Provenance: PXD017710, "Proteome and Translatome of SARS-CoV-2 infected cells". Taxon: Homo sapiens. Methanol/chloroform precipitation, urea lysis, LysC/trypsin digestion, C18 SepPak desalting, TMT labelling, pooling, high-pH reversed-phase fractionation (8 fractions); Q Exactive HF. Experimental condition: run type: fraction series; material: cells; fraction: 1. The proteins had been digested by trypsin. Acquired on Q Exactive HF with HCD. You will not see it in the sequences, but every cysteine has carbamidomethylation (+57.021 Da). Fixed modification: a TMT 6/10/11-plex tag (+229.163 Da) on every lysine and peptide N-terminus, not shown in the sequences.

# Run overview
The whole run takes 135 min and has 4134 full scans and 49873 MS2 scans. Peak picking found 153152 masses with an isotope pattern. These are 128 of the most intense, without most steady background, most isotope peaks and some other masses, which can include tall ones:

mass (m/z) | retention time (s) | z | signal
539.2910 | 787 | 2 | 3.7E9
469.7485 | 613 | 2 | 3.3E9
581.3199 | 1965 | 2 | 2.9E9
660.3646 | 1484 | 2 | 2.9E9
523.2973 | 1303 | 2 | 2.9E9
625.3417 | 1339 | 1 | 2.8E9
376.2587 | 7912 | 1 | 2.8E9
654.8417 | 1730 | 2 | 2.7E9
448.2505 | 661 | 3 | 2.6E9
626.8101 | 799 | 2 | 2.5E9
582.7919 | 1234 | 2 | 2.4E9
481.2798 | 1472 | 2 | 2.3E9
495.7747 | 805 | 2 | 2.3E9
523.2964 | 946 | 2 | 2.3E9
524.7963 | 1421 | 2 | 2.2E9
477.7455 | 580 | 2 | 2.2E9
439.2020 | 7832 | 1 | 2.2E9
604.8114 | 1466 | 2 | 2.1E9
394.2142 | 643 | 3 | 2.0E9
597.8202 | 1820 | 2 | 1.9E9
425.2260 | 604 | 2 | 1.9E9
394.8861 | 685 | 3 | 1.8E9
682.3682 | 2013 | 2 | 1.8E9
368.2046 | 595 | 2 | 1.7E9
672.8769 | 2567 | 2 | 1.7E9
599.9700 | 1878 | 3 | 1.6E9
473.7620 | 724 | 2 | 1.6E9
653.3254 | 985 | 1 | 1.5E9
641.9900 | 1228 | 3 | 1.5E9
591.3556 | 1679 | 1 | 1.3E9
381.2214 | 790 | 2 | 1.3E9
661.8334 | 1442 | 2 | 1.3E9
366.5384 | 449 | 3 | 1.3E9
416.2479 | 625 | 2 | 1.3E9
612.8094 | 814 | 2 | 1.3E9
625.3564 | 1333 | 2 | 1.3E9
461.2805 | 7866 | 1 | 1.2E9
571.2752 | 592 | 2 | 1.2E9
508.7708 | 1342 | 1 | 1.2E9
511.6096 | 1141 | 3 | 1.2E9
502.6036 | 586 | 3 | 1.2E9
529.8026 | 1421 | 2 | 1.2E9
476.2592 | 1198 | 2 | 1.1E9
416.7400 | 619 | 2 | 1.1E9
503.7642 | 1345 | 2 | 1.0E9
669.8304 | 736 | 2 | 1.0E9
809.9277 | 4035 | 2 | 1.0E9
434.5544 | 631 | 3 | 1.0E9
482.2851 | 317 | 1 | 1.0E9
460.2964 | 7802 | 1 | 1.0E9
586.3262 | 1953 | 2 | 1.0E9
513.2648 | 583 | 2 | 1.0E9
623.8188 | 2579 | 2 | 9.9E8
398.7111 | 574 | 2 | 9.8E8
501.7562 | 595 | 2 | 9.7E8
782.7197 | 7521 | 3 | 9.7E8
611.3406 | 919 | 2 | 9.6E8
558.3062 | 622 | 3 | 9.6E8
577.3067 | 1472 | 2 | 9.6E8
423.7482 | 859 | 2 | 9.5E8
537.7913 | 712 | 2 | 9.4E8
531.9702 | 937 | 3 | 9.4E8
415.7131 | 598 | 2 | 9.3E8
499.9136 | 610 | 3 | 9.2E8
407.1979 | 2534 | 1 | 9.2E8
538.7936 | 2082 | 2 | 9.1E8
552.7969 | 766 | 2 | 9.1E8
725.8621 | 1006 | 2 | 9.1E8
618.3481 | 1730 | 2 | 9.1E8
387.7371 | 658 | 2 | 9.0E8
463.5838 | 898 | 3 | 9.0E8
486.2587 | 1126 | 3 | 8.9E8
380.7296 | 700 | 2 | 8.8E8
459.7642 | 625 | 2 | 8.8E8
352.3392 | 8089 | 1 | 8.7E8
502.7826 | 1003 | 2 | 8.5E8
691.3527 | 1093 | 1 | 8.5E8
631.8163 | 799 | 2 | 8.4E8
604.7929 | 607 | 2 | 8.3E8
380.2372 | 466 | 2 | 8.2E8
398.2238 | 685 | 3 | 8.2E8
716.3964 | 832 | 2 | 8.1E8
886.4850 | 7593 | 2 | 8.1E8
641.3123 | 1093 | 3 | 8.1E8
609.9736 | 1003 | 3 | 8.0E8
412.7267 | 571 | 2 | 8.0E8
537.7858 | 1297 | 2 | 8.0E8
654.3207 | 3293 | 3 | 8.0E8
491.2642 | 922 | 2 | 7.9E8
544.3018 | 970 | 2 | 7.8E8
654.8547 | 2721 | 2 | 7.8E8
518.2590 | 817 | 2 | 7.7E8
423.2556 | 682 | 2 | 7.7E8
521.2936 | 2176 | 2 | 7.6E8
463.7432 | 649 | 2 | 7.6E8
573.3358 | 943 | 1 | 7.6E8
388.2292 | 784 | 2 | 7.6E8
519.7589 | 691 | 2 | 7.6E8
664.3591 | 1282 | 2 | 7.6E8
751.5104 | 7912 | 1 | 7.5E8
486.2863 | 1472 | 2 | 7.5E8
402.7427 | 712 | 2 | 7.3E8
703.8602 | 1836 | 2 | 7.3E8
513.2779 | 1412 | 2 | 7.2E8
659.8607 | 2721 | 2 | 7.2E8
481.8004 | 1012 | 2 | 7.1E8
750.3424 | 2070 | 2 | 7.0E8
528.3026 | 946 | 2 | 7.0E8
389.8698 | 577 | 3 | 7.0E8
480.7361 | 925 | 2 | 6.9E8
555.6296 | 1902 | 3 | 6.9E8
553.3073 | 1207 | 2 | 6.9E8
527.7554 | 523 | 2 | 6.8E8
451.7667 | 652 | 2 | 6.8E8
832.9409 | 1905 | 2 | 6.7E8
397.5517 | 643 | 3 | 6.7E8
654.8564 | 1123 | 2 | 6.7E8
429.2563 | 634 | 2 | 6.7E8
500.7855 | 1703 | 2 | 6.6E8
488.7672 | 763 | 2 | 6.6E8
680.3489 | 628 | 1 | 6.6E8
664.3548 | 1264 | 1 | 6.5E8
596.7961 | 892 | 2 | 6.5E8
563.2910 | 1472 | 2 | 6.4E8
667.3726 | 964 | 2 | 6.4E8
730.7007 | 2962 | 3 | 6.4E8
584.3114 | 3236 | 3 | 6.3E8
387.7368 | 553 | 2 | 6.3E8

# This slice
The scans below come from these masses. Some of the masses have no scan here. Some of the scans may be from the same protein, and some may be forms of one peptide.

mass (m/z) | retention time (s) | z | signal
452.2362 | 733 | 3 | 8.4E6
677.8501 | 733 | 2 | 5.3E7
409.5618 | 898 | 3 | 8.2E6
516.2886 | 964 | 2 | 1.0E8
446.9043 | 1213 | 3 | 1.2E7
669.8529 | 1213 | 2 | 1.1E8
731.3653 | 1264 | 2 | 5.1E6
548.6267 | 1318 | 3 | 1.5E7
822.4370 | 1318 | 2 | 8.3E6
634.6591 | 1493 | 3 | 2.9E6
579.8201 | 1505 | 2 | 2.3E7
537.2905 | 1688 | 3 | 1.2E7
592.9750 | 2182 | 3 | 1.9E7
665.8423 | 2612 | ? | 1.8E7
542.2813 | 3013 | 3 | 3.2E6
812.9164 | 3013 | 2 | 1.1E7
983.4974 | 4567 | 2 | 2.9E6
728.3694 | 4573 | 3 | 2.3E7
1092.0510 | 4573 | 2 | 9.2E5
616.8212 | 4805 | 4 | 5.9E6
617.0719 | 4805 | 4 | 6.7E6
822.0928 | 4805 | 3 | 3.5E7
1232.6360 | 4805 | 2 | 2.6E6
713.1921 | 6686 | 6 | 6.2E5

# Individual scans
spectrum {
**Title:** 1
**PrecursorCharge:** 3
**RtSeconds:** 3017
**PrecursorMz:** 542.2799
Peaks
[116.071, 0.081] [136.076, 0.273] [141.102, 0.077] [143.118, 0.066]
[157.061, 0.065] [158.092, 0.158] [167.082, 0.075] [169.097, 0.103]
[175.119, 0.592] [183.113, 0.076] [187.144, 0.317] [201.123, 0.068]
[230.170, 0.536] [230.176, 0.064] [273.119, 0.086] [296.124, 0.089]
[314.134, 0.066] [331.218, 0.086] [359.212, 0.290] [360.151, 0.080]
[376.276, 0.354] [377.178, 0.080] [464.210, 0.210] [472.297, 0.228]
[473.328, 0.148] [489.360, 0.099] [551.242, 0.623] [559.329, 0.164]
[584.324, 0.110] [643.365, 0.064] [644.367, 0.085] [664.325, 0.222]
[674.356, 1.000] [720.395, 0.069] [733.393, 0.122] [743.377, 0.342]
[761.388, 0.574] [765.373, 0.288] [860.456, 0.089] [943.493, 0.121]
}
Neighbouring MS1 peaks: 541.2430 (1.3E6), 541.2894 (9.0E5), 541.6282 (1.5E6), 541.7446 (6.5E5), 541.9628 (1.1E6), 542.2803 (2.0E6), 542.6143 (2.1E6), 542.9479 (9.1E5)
Peak labels:
175.119 y1 +R
377.178 y3 +SD
464.210 y4 +S
551.242 y5 +S
664.325 y6 +L
765.373 y7 +T
359.212 b1 +E
472.297 b2 +L
559.329 b3 +S
674.356 b4 +D
761.388 b5 +S
860.456 b6 +V
158.092 y1-NH3
273.119 y2-NH3
360.151 y3-NH3
743.377 b5-H2O
943.493 b7-H2O
331.218 a1
733.393 a5
183.113 int. LS-H2O
201.123 int. LS
230.170 intact tag
First choice: ELSDSVTLSSSDR
Probability: 0.99

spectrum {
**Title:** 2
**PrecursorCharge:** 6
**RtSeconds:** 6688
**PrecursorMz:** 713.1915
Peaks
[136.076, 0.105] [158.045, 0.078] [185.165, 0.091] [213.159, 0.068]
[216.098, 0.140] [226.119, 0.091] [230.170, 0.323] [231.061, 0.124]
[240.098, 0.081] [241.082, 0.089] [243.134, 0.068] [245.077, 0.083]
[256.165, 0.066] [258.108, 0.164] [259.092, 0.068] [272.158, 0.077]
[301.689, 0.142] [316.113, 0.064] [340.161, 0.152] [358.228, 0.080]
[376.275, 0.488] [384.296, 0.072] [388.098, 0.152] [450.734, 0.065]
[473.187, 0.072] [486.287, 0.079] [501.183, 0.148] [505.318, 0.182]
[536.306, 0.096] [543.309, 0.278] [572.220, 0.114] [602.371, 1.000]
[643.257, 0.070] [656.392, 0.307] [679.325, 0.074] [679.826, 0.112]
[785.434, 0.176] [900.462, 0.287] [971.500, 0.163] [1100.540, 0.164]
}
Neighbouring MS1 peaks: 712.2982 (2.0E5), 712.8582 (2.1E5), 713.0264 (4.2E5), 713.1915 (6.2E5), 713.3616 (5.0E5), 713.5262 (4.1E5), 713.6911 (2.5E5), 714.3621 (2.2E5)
Peak labels:
376.275 y1 +K
505.318 y2 +E
602.371 y3 +P
301.689 y3++
358.228 b1 +Q
486.287 b2 +Q
543.309 b3 +G
656.392 b4 +L
785.434 b5 +E
900.462 b6 +D
971.500 b7 +A
1100.540 b8 +E
216.098 int. SQ
226.119 int. PQ
231.061 int. DD
240.098 int. EQ-H2O
243.134 int. LE
245.077 int. ED
258.108 int. EQ
316.113 int. EDA
230.170 intact tag
First choice: QQGLEDAEQELLSDDASSVSQIQSQTQSPQN[Deamidated]VPEK via the M+1 peak
Probability: 0.30
Close rivals: QQGLEDAEQELLSDDASSVSQIQSQTQSPQNVPEK via the M+2 peak (prob. 0.15); QQGLEDAEQELLSDDASSVSQIQSQTQ[Deamidated]SPQNVPEK via the M+1 peak (prob. 0.10); QQGLEDAEQELLSDDASSVSQIQSQ[Deamidated]TQSPQNVPEK via the M+1 peak (prob. 0.10)

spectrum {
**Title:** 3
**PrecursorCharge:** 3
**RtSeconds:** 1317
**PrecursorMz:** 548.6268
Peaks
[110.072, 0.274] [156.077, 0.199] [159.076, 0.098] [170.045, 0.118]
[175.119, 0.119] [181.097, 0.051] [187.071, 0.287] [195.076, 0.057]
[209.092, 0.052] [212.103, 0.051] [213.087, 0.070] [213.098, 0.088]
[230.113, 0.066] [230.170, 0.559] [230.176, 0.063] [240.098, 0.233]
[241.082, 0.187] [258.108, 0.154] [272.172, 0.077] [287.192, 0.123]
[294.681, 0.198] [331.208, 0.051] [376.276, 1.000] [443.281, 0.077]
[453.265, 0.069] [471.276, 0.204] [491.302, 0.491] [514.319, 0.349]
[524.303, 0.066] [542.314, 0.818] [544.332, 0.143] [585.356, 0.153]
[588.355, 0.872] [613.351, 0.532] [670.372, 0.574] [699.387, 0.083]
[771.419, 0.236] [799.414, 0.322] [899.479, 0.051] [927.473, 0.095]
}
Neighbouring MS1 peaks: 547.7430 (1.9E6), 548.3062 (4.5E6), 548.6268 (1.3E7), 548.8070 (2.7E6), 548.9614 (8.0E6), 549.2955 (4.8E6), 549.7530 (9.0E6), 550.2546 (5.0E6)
Peak labels:
376.276 y1 +K
491.302 y2 +D
588.355 y3 +P
294.681 y3++
287.192 b1 +G
471.276 b3 +PS
542.314 b4 +A
613.351 b5 +A
670.372 b6 +G
799.414 b7 +E
927.473 b8 +Q
699.387 y4-H2O
453.265 b3-H2O
524.303 b4-H2O
443.281 a3
514.319 a4
585.356 a5
771.419 a7
899.479 a8
159.076 int. SA
187.071 int. GE
212.103 int. SAA-H2O
213.087 int. PD
230.113 int. SAA
240.098 int. EQ-H2O
258.108 int. EQ
230.170 intact tag
First choice: GPSAAGEQEPDK
Probability: 0.99

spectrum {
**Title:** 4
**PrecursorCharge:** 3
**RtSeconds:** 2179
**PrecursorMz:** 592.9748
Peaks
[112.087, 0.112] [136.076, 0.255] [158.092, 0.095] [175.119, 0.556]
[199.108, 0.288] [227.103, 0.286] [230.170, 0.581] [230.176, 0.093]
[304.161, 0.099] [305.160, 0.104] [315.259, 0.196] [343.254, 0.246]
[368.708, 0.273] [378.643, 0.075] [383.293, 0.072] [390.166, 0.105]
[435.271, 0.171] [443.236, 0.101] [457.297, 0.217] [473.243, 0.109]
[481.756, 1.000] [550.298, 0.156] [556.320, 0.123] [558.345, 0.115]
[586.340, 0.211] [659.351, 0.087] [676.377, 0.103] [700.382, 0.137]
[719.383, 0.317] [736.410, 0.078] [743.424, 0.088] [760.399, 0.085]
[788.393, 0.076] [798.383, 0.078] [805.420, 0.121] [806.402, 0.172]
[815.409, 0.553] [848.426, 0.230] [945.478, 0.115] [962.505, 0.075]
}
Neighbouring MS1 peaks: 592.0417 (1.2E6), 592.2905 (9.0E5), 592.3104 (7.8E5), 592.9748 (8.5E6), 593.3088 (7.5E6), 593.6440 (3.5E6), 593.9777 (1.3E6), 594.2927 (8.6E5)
Peak labels:
175.119 y1 +R
304.161 y2 +E
736.410 y5 +YIR
368.708 y5++
962.505 y7 +PE
481.756 y7++
343.254 b1 +I
457.297 b2 +N
586.340 b3 +E
700.382 b4 +N
815.409 b5 +D
158.092 y1-NH3
443.236 y3-NH3
556.320 y4-NH3
719.383 y5-NH3
848.426 y6-NH3
945.478 y7-NH3
473.243 y7-NH3++
798.383 b5-NH3
315.259 a1
558.345 a3
199.108 int. PE-CO
227.103 int. PE
390.166 int. PEY
659.351 int. PEYIR
788.393 int. PEYIRE
112.087 immonium R-NH3
136.076 immonium Y
230.170 intact tag
First choice: INENDPEYIRER
Probability: 0.99

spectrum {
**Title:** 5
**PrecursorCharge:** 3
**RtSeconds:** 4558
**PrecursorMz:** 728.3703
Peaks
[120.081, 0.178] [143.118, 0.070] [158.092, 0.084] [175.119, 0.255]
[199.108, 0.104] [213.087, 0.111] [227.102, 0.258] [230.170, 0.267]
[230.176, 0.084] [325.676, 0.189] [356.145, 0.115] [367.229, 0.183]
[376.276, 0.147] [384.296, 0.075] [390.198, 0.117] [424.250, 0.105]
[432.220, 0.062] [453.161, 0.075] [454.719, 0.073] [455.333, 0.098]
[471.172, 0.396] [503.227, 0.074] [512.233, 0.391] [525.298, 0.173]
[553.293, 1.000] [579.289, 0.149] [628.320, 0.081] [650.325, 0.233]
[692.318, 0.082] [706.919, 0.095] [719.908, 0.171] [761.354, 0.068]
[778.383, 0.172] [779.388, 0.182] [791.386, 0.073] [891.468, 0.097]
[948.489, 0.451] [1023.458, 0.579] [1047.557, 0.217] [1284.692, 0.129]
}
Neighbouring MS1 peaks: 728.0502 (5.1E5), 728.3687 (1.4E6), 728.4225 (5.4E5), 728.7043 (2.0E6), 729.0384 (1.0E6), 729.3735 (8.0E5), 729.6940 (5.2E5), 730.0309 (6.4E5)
Peak labels:
175.119 y1 +R
432.220 y3 +QE
579.289 y4 +F
650.325 y5 +A
778.383 y6 +Q
891.468 y7 +L
948.489 y8 +G
1047.557 y9 +V
367.229 b1 +H
424.250 b2 +G
553.293 b3 +E
325.676 b4++ +P
779.388 b5 +E
390.198 b5++
454.719 b6++ +E
1023.458 b7 +D
512.233 b7++
158.092 y1-NH3
761.354 y6-NH3
503.227 b7-H2O++
525.298 a3
199.108 int. EP-CO
227.102 int. EP
356.145 int. EPE
471.172 int. PEED
120.081 immonium F
230.170 intact tag
First choice: HGEPEEDIVGLQAFQER
Probability: 0.99

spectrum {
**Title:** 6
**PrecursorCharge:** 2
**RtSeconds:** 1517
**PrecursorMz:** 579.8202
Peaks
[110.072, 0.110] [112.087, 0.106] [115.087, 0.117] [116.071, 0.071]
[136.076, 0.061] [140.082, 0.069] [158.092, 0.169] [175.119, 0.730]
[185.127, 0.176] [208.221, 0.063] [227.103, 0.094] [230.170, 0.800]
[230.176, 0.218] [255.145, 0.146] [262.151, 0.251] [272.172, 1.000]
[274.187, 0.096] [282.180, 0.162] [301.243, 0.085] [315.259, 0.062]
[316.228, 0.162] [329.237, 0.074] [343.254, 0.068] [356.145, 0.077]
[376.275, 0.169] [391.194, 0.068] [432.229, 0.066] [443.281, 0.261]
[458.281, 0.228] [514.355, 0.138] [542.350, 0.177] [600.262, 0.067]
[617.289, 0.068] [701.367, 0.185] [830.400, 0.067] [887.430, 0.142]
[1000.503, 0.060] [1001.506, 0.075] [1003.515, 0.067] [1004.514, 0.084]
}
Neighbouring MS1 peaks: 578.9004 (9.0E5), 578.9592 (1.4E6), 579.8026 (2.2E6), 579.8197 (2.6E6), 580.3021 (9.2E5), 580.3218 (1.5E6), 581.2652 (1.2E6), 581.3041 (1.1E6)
Peak labels:
175.119 y1 +R
262.151 y2 +S
391.194 y3 +E
617.289 y5 +PE
830.400 y7 +NV
329.237 b1 +V
443.281 b2 +N
542.350 b3 +V
158.092 y1-NH3
600.262 y5-NH3
301.243 a1
514.355 a3
356.145 int. PEE
112.087 immonium R-NH3
230.170 intact tag
First choice: VNVPEESR
Probability: 0.99

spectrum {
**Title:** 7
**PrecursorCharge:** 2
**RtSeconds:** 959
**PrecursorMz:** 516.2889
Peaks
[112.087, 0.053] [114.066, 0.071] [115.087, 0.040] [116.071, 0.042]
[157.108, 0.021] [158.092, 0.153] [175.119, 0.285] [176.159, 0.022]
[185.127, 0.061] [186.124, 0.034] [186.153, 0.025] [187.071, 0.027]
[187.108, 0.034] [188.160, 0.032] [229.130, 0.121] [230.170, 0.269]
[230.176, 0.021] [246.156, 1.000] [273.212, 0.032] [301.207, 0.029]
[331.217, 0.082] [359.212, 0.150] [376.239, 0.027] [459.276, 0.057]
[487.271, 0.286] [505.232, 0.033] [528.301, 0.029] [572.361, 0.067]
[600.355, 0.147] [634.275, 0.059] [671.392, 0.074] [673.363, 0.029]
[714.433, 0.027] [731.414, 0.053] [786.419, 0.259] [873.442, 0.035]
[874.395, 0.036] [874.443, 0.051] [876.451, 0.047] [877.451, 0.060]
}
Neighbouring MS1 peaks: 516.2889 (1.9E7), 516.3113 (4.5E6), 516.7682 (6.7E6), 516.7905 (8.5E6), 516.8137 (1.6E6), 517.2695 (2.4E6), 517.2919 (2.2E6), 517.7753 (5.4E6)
Peak labels:
175.119 y1 +R
246.156 y2 +A
673.363 y6
359.212 b1 +E
487.271 b2 +Q
600.355 b3 +L
671.392 b4 +A
786.419 b5 +D
157.108 y1-H2O
158.092 y1-NH3
229.130 y2-NH3
331.217 a1
459.276 a2
572.361 a3
185.127 int. LA
187.071 int. AD
112.087 immonium R-NH3
230.170 intact tag
First choice: EQLADAR
Probability: 0.99

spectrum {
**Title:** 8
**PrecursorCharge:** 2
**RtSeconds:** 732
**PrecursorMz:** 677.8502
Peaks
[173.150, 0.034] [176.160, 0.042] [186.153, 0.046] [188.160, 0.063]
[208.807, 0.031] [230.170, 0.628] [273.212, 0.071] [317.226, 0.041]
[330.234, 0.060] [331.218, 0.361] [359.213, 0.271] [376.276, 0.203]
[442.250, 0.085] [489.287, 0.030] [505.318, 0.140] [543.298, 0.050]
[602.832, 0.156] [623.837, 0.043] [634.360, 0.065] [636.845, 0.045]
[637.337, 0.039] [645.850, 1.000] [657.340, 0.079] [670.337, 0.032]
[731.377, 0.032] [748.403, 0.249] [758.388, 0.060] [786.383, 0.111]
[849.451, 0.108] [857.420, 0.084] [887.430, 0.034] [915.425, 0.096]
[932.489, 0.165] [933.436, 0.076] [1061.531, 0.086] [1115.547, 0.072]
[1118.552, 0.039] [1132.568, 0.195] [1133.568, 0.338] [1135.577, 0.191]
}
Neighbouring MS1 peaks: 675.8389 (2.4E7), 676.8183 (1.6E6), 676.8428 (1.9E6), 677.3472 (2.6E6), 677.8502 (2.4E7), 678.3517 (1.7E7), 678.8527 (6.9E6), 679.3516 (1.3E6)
Peak labels:
376.276 y1 +K
505.318 y2 +E
634.360 y3 +E
748.403 y4 +N
849.451 y5 +T
359.213 b1 +E
731.377 y4-NH3
932.489 y6-CH4SO
442.250 b2-CH4SO
543.298 b3-CH4SO
657.340 b4-CH4SO
786.383 b5-CH4SO
915.425 b6-CH4SO
331.218 a1
645.850 precursor-CH4SO++
230.170 intact tag
First choice: EM[Oxidation]TNEEK
Probability: 0.99

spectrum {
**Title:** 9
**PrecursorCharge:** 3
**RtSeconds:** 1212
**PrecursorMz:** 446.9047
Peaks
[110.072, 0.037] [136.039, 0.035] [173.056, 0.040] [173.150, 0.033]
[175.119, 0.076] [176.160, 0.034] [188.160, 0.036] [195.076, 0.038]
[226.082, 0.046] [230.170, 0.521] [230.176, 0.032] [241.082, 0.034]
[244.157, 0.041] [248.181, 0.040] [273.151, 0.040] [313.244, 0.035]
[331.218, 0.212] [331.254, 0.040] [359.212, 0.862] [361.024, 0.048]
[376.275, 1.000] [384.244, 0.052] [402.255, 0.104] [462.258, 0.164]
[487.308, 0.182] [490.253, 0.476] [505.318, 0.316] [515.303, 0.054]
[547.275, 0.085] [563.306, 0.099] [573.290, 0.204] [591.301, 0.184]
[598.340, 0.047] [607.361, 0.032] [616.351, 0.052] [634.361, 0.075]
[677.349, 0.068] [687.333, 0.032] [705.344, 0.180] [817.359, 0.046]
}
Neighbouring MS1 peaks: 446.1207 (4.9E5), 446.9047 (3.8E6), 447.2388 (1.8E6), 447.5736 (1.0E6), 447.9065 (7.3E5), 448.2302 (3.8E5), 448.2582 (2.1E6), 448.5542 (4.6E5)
Relative to scan 8, the neutral mass is about 15.99 Da lighter. Shared peaks include scan 8's b1, y1, y2 and y3.
Peak labels:
376.275 y1 +K
505.318 y2 +E
634.361 y3 +E
359.212 b1 +E
490.253 b2 +M
591.301 b3 +T
705.344 b4 +N
487.308 y2-H2O
244.157 y2-H2O++
616.351 y3-H2O
573.290 b3-H2O
687.333 b4-H2O
817.359 b5-NH3
331.218 a1
462.258 a2
563.306 a3
677.349 a4
230.170 intact tag
First choice: EMTNEEK
Probability: 0.99

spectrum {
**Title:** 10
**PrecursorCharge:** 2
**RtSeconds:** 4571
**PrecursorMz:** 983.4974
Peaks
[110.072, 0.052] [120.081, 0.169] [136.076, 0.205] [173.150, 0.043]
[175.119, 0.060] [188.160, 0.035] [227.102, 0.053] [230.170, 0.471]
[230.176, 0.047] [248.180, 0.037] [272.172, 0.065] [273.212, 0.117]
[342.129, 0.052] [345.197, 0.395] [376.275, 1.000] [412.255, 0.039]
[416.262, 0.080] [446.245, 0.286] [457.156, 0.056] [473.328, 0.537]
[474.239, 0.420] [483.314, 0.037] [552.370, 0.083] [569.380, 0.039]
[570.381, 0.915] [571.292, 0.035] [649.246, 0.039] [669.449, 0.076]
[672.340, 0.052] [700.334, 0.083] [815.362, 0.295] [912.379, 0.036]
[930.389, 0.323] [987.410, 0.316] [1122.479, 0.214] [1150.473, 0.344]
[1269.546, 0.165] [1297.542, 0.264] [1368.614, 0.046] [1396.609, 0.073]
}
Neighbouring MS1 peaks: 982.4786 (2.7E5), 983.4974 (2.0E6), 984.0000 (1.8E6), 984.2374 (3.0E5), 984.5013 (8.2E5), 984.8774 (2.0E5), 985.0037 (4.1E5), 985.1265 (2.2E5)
Peak labels:
376.275 y1 +K
473.328 y2 +P
570.381 y3 +P
669.449 y4 +V
345.197 b1 +D
474.239 b2 +E
571.292 b3 +P
700.334 b4 +E
815.362 b5 +D
930.389 b6 +D
987.410 b7 +G
1150.473 b8 +Y
1297.542 b9 +F
1396.609 b10 +V
552.370 y3-H2O
912.379 b6-H2O
446.245 a2
672.340 a4
1122.479 a8
1269.546 a9
1368.614 a10
227.102 int. EP
342.129 int. PED
457.156 int. PEDD
120.081 immonium F
136.076 immonium Y
230.170 intact tag
First choice: DEPEDDGYFVPPK
Probability: 0.99

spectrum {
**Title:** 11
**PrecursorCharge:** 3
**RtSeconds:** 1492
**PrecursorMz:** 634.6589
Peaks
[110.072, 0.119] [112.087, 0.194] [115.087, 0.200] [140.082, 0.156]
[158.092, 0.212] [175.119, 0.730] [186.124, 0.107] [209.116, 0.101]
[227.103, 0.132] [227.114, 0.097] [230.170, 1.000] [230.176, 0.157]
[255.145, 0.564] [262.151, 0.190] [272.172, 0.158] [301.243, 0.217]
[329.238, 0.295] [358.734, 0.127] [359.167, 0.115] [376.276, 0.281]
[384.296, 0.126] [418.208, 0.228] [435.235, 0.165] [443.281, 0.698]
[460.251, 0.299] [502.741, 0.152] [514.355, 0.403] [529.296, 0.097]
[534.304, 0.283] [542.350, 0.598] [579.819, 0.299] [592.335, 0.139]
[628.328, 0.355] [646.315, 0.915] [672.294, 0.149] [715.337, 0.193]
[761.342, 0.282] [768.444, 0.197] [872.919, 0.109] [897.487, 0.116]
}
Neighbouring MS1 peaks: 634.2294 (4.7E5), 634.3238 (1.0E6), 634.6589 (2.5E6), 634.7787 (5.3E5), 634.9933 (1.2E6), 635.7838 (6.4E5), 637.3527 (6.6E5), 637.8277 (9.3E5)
Peak labels:
175.119 y1 +R
272.172 y2 +P
460.251 y4 +TS
646.315 y6 +GE
761.342 y7 +N[Deamidated]
502.741 y9++ +SR
329.238 b1 +V
443.281 b2 +N
542.350 b3 +V
768.444 b5 +PE
897.487 b6 +E
628.328 b9++ +SRN[Deamidated]
158.092 y1-NH3
255.145 y2-NH3
301.243 a1
514.355 a3
227.103 int. PE
359.167 int. SRN[Deamidated]
112.087 immonium R-NH3
230.170 intact tag
First choice: VNVPEESRN[Deamidated]GETSPR via the M+1 peak
Probability: 0.90

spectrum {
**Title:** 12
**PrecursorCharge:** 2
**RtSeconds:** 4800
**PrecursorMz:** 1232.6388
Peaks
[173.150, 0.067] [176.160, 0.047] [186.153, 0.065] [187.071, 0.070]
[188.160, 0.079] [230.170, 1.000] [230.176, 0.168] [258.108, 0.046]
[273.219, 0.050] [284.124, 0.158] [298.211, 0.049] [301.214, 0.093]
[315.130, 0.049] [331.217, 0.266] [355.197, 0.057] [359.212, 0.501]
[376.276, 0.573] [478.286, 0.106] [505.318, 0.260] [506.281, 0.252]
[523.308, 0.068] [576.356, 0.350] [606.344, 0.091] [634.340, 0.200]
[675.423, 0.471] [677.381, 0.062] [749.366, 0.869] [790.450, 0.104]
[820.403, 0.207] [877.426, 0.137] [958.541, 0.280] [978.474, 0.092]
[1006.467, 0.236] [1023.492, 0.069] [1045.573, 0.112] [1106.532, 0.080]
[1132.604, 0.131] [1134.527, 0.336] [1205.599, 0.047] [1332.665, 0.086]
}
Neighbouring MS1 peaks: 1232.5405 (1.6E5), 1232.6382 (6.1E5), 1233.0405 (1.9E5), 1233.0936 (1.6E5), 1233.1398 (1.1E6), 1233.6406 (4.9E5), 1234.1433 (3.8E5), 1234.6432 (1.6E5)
Peak labels:
376.276 y1 +K
505.318 y2 +E
576.356 y3 +A
675.423 y4 +V
790.450 y5 +D
958.541 y7 +PA
1045.573 y8 +S
1132.604 y9 +S
359.212 b1 +E
506.281 b2 +F
634.340 b3 +Q
749.366 b4 +D
820.403 b5 +A
877.426 b6 +G
1006.467 b7 +E
1134.527 b8 +Q
1332.665 b10 +VV
331.217 a1
478.286 a2
606.344 a3
978.474 a7
1106.532 a8
187.071 int. DA
258.108 int. EQ
284.124 int. PAD
315.130 int. QDA
230.170 intact tag
First choice: EFQDAGEQVVSSPADVAEK
Probability: 0.99

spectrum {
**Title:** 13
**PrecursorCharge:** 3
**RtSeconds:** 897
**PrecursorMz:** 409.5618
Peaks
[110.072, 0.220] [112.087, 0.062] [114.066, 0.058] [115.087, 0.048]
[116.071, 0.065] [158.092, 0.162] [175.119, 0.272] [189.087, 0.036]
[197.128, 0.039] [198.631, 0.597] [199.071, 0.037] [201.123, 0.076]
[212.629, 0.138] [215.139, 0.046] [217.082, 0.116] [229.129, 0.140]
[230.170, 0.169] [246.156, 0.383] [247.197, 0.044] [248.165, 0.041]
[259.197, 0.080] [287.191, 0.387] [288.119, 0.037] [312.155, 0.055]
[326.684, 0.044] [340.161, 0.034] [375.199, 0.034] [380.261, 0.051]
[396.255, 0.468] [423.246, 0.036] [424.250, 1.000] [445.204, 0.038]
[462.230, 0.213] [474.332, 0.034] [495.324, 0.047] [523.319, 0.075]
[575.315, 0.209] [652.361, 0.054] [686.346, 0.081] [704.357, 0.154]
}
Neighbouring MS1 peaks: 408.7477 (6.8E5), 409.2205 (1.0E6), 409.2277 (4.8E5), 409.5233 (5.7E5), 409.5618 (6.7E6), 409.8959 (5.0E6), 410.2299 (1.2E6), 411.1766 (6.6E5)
Peak labels:
175.119 y1 +R
246.156 y2 +A
375.199 y3 +E
462.230 y4 +S
575.315 y5 +L
704.357 y6 +E
287.191 b1 +G
424.250 b2 +H
212.629 b2++
523.319 b3 +V
652.361 b4 +E
326.684 b4++
158.092 y1-NH3
229.129 y2-NH3
445.204 y4-NH3
686.346 y6-H2O
259.197 a1
396.255 a2
495.324 a3
189.087 int. SE-CO
199.071 int. SE-H2O
201.123 int. LS
217.082 int. SE
288.119 int. SEA
110.072 immonium H
112.087 immonium R-NH3
230.170 intact tag
First choice: GHVELSEAR
Probability: 0.99

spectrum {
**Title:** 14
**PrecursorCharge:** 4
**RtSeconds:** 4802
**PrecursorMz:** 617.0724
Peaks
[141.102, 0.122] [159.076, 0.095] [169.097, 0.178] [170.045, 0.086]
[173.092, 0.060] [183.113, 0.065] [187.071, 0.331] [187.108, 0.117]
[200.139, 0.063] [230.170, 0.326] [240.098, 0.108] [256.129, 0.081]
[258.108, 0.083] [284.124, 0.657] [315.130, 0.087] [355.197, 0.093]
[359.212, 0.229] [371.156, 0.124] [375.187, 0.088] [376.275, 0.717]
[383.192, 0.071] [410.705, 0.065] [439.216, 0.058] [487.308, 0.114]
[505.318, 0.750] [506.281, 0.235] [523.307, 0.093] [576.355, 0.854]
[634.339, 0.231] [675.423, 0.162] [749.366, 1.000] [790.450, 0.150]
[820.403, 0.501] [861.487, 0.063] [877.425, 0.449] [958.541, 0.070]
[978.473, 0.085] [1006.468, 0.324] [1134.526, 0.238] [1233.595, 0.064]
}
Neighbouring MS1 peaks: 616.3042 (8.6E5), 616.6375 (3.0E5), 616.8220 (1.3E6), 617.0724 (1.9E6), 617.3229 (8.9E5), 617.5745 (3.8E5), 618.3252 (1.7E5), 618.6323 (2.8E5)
Peak labels:
376.275 y1 +K
505.318 y2 +E
576.355 y3 +A
675.423 y4 +V
790.450 y5 +D
861.487 y6 +A
958.541 y7 +P
359.212 b1 +E
506.281 b2 +F
634.339 b3 +Q
749.366 b4 +D
820.403 b5 +A
877.425 b6 +G
1006.468 b7 +E
1134.526 b8 +Q
1233.595 b9 +V
487.308 y2-H2O
978.473 a7
141.102 int. PA-CO
159.076 int. DA-CO
169.097 int. PA
187.071 int. DA
187.108 int. VS
240.098 int. EQ-H2O
256.129 int. SPA
258.108 int. EQ
284.124 int. PAD
315.130 int. QDA
371.156 int. SPAD
383.192 int. PADV
230.170 intact tag
First choice: EFQDAGEQVVSSPADVAEK via the M+1 peak
Probability: 0.99

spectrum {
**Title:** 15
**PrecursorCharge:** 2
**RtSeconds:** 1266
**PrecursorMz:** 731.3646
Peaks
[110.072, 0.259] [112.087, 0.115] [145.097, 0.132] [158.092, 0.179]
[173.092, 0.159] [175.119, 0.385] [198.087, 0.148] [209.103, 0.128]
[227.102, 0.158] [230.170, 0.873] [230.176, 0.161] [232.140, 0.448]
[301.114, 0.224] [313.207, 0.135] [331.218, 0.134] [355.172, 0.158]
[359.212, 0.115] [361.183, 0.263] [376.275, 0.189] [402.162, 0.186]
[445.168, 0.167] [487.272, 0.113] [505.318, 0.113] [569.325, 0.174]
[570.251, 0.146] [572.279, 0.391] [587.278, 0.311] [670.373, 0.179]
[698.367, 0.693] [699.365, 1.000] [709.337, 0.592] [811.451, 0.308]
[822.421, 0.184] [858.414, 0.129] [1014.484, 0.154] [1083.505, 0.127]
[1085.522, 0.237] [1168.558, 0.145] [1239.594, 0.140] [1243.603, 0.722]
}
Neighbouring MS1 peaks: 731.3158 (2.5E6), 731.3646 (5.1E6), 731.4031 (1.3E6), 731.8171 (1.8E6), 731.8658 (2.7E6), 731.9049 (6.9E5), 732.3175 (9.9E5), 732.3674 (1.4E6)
Peak labels:
175.119 y1 +R
232.140 y2 +G
361.183 y3 +E
587.278 y5 +PE
1014.484 y9
1085.522 y10 +A
158.092 y1-NH3
570.251 y5-NH3
569.325 b4-CH4SO
698.367 b5-CH4SO
811.451 b6-CH4SO
699.365 precursor-CH4SO++
112.087 immonium R-NH3
230.170 intact tag
First choice: M[Oxidation]AGQEIPEEGR
Probability: 0.99

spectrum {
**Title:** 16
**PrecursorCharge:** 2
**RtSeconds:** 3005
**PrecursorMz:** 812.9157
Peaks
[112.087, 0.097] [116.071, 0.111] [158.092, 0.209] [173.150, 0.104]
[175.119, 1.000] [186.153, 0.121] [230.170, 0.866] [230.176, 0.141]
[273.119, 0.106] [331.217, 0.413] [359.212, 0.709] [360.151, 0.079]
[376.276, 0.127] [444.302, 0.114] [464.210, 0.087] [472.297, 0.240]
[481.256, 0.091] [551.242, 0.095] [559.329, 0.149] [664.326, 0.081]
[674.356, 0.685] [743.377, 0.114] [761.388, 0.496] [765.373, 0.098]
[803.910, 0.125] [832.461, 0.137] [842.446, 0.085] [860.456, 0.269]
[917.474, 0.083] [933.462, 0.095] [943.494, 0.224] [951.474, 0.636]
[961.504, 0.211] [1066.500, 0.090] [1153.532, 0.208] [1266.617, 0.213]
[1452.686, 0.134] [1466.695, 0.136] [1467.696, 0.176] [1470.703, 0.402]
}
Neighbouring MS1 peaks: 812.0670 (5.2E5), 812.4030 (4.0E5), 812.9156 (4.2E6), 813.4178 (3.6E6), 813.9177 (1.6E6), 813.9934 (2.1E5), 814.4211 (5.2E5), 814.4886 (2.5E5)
Same neutral mass as scan 1, in a different charge state and at about the same time. The peaks in common include scan 1's b4, b5, b6, y1, y4, y5, y6 and y7.
Peak labels:
175.119 y1 +R
464.210 y4 +SSD
551.242 y5 +S
664.326 y6 +L
765.373 y7 +T
951.474 y9 +SV
1066.500 y10 +D
1153.532 y11 +S
1266.617 y12 +L
359.212 b1 +E
472.297 b2 +L
559.329 b3 +S
674.356 b4 +D
761.388 b5 +S
860.456 b6 +V
961.504 b7 +T
158.092 y1-NH3
273.119 y2-NH3
360.151 y3-NH3
933.462 y9-H2O
743.377 b5-H2O
842.446 b6-H2O
943.494 b7-H2O
331.217 a1
444.302 a2
832.461 a6
803.910 precursor-H2O++
112.087 immonium R-NH3
230.170 intact tag
First choice: ELSDSVTLSSSDR
Probability: 0.99

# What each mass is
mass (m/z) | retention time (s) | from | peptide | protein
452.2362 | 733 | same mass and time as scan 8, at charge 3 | EM[Oxidation]TNEEK | TOP1
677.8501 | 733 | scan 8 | EM[Oxidation]TNEEK | TOP1
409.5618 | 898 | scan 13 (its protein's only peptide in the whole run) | GHVELSEAR | ZC3HAV1L (rests on one peptide)
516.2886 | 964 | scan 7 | EQLADAR | TOP1
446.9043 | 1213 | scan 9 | EMTNEEK | TOP1
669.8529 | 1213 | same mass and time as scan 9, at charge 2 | EMTNEEK | TOP1
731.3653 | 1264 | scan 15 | M[Oxidation]AGQEIPEEGR | WBP11
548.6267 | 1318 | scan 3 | GPSAAGEQEPDK | METAP2
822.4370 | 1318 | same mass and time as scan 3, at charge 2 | GPSAAGEQEPDK | METAP2
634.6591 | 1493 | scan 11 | VNVPEESRN[Deamidated]GETSPR via the M+1 peak | ADD3
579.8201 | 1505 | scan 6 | VNVPEESR | ADD3
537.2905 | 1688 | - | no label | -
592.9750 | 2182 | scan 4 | INENDPEYIRER | ADD3
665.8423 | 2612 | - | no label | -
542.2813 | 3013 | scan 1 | ELSDSVTLSSSDR | NUP155
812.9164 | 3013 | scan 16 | ELSDSVTLSSSDR | NUP155
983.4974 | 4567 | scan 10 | DEPEDDGYFVPPK | TOP1
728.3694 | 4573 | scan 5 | HGEPEEDIVGLQAFQER | NUP155
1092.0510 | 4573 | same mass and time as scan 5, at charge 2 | HGEPEEDIVGLQAFQER | NUP155
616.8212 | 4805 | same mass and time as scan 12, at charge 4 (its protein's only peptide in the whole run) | EFQDAGEQVVSSPADVAEK | HIBADH (rests on one peptide)
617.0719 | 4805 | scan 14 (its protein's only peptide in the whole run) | EFQDAGEQVVSSPADVAEK via the M+1 peak | HIBADH (rests on one peptide)
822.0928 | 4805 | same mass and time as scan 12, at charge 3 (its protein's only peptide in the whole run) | EFQDAGEQVVSSPADVAEK | HIBADH (rests on one peptide)
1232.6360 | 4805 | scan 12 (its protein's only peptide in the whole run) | EFQDAGEQVVSSPADVAEK | HIBADH (rests on one peptide)
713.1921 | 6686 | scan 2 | QQGLEDAEQELLSDDASSVSQIQSQTQSPQN[Deamidated]VPEK via the M+1 peak (only a guess) | ADD3, if the peptide is right

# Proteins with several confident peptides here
- Scans 1, 5 and 16: 2 peptides of Nuclear pore complex protein Nup155 (NUP155, O75694). These scans cover residues 952-968 and 1228-1240 of its 1391 residues.
- Scans 4, 6 and 11: 3 peptides of Gamma-adducin (ADD3, Q9UEY8). These scans cover residues 28-39 and 449-463 of its 706 residues. Scan 2 may belong here too.
- Scans 7, 8, 9 and 10: 3 peptides of DNA topoisomerase 1 (TOP1, P11387). These scans cover residues 118-130, 285-291 and 656-662 of its 765 residues.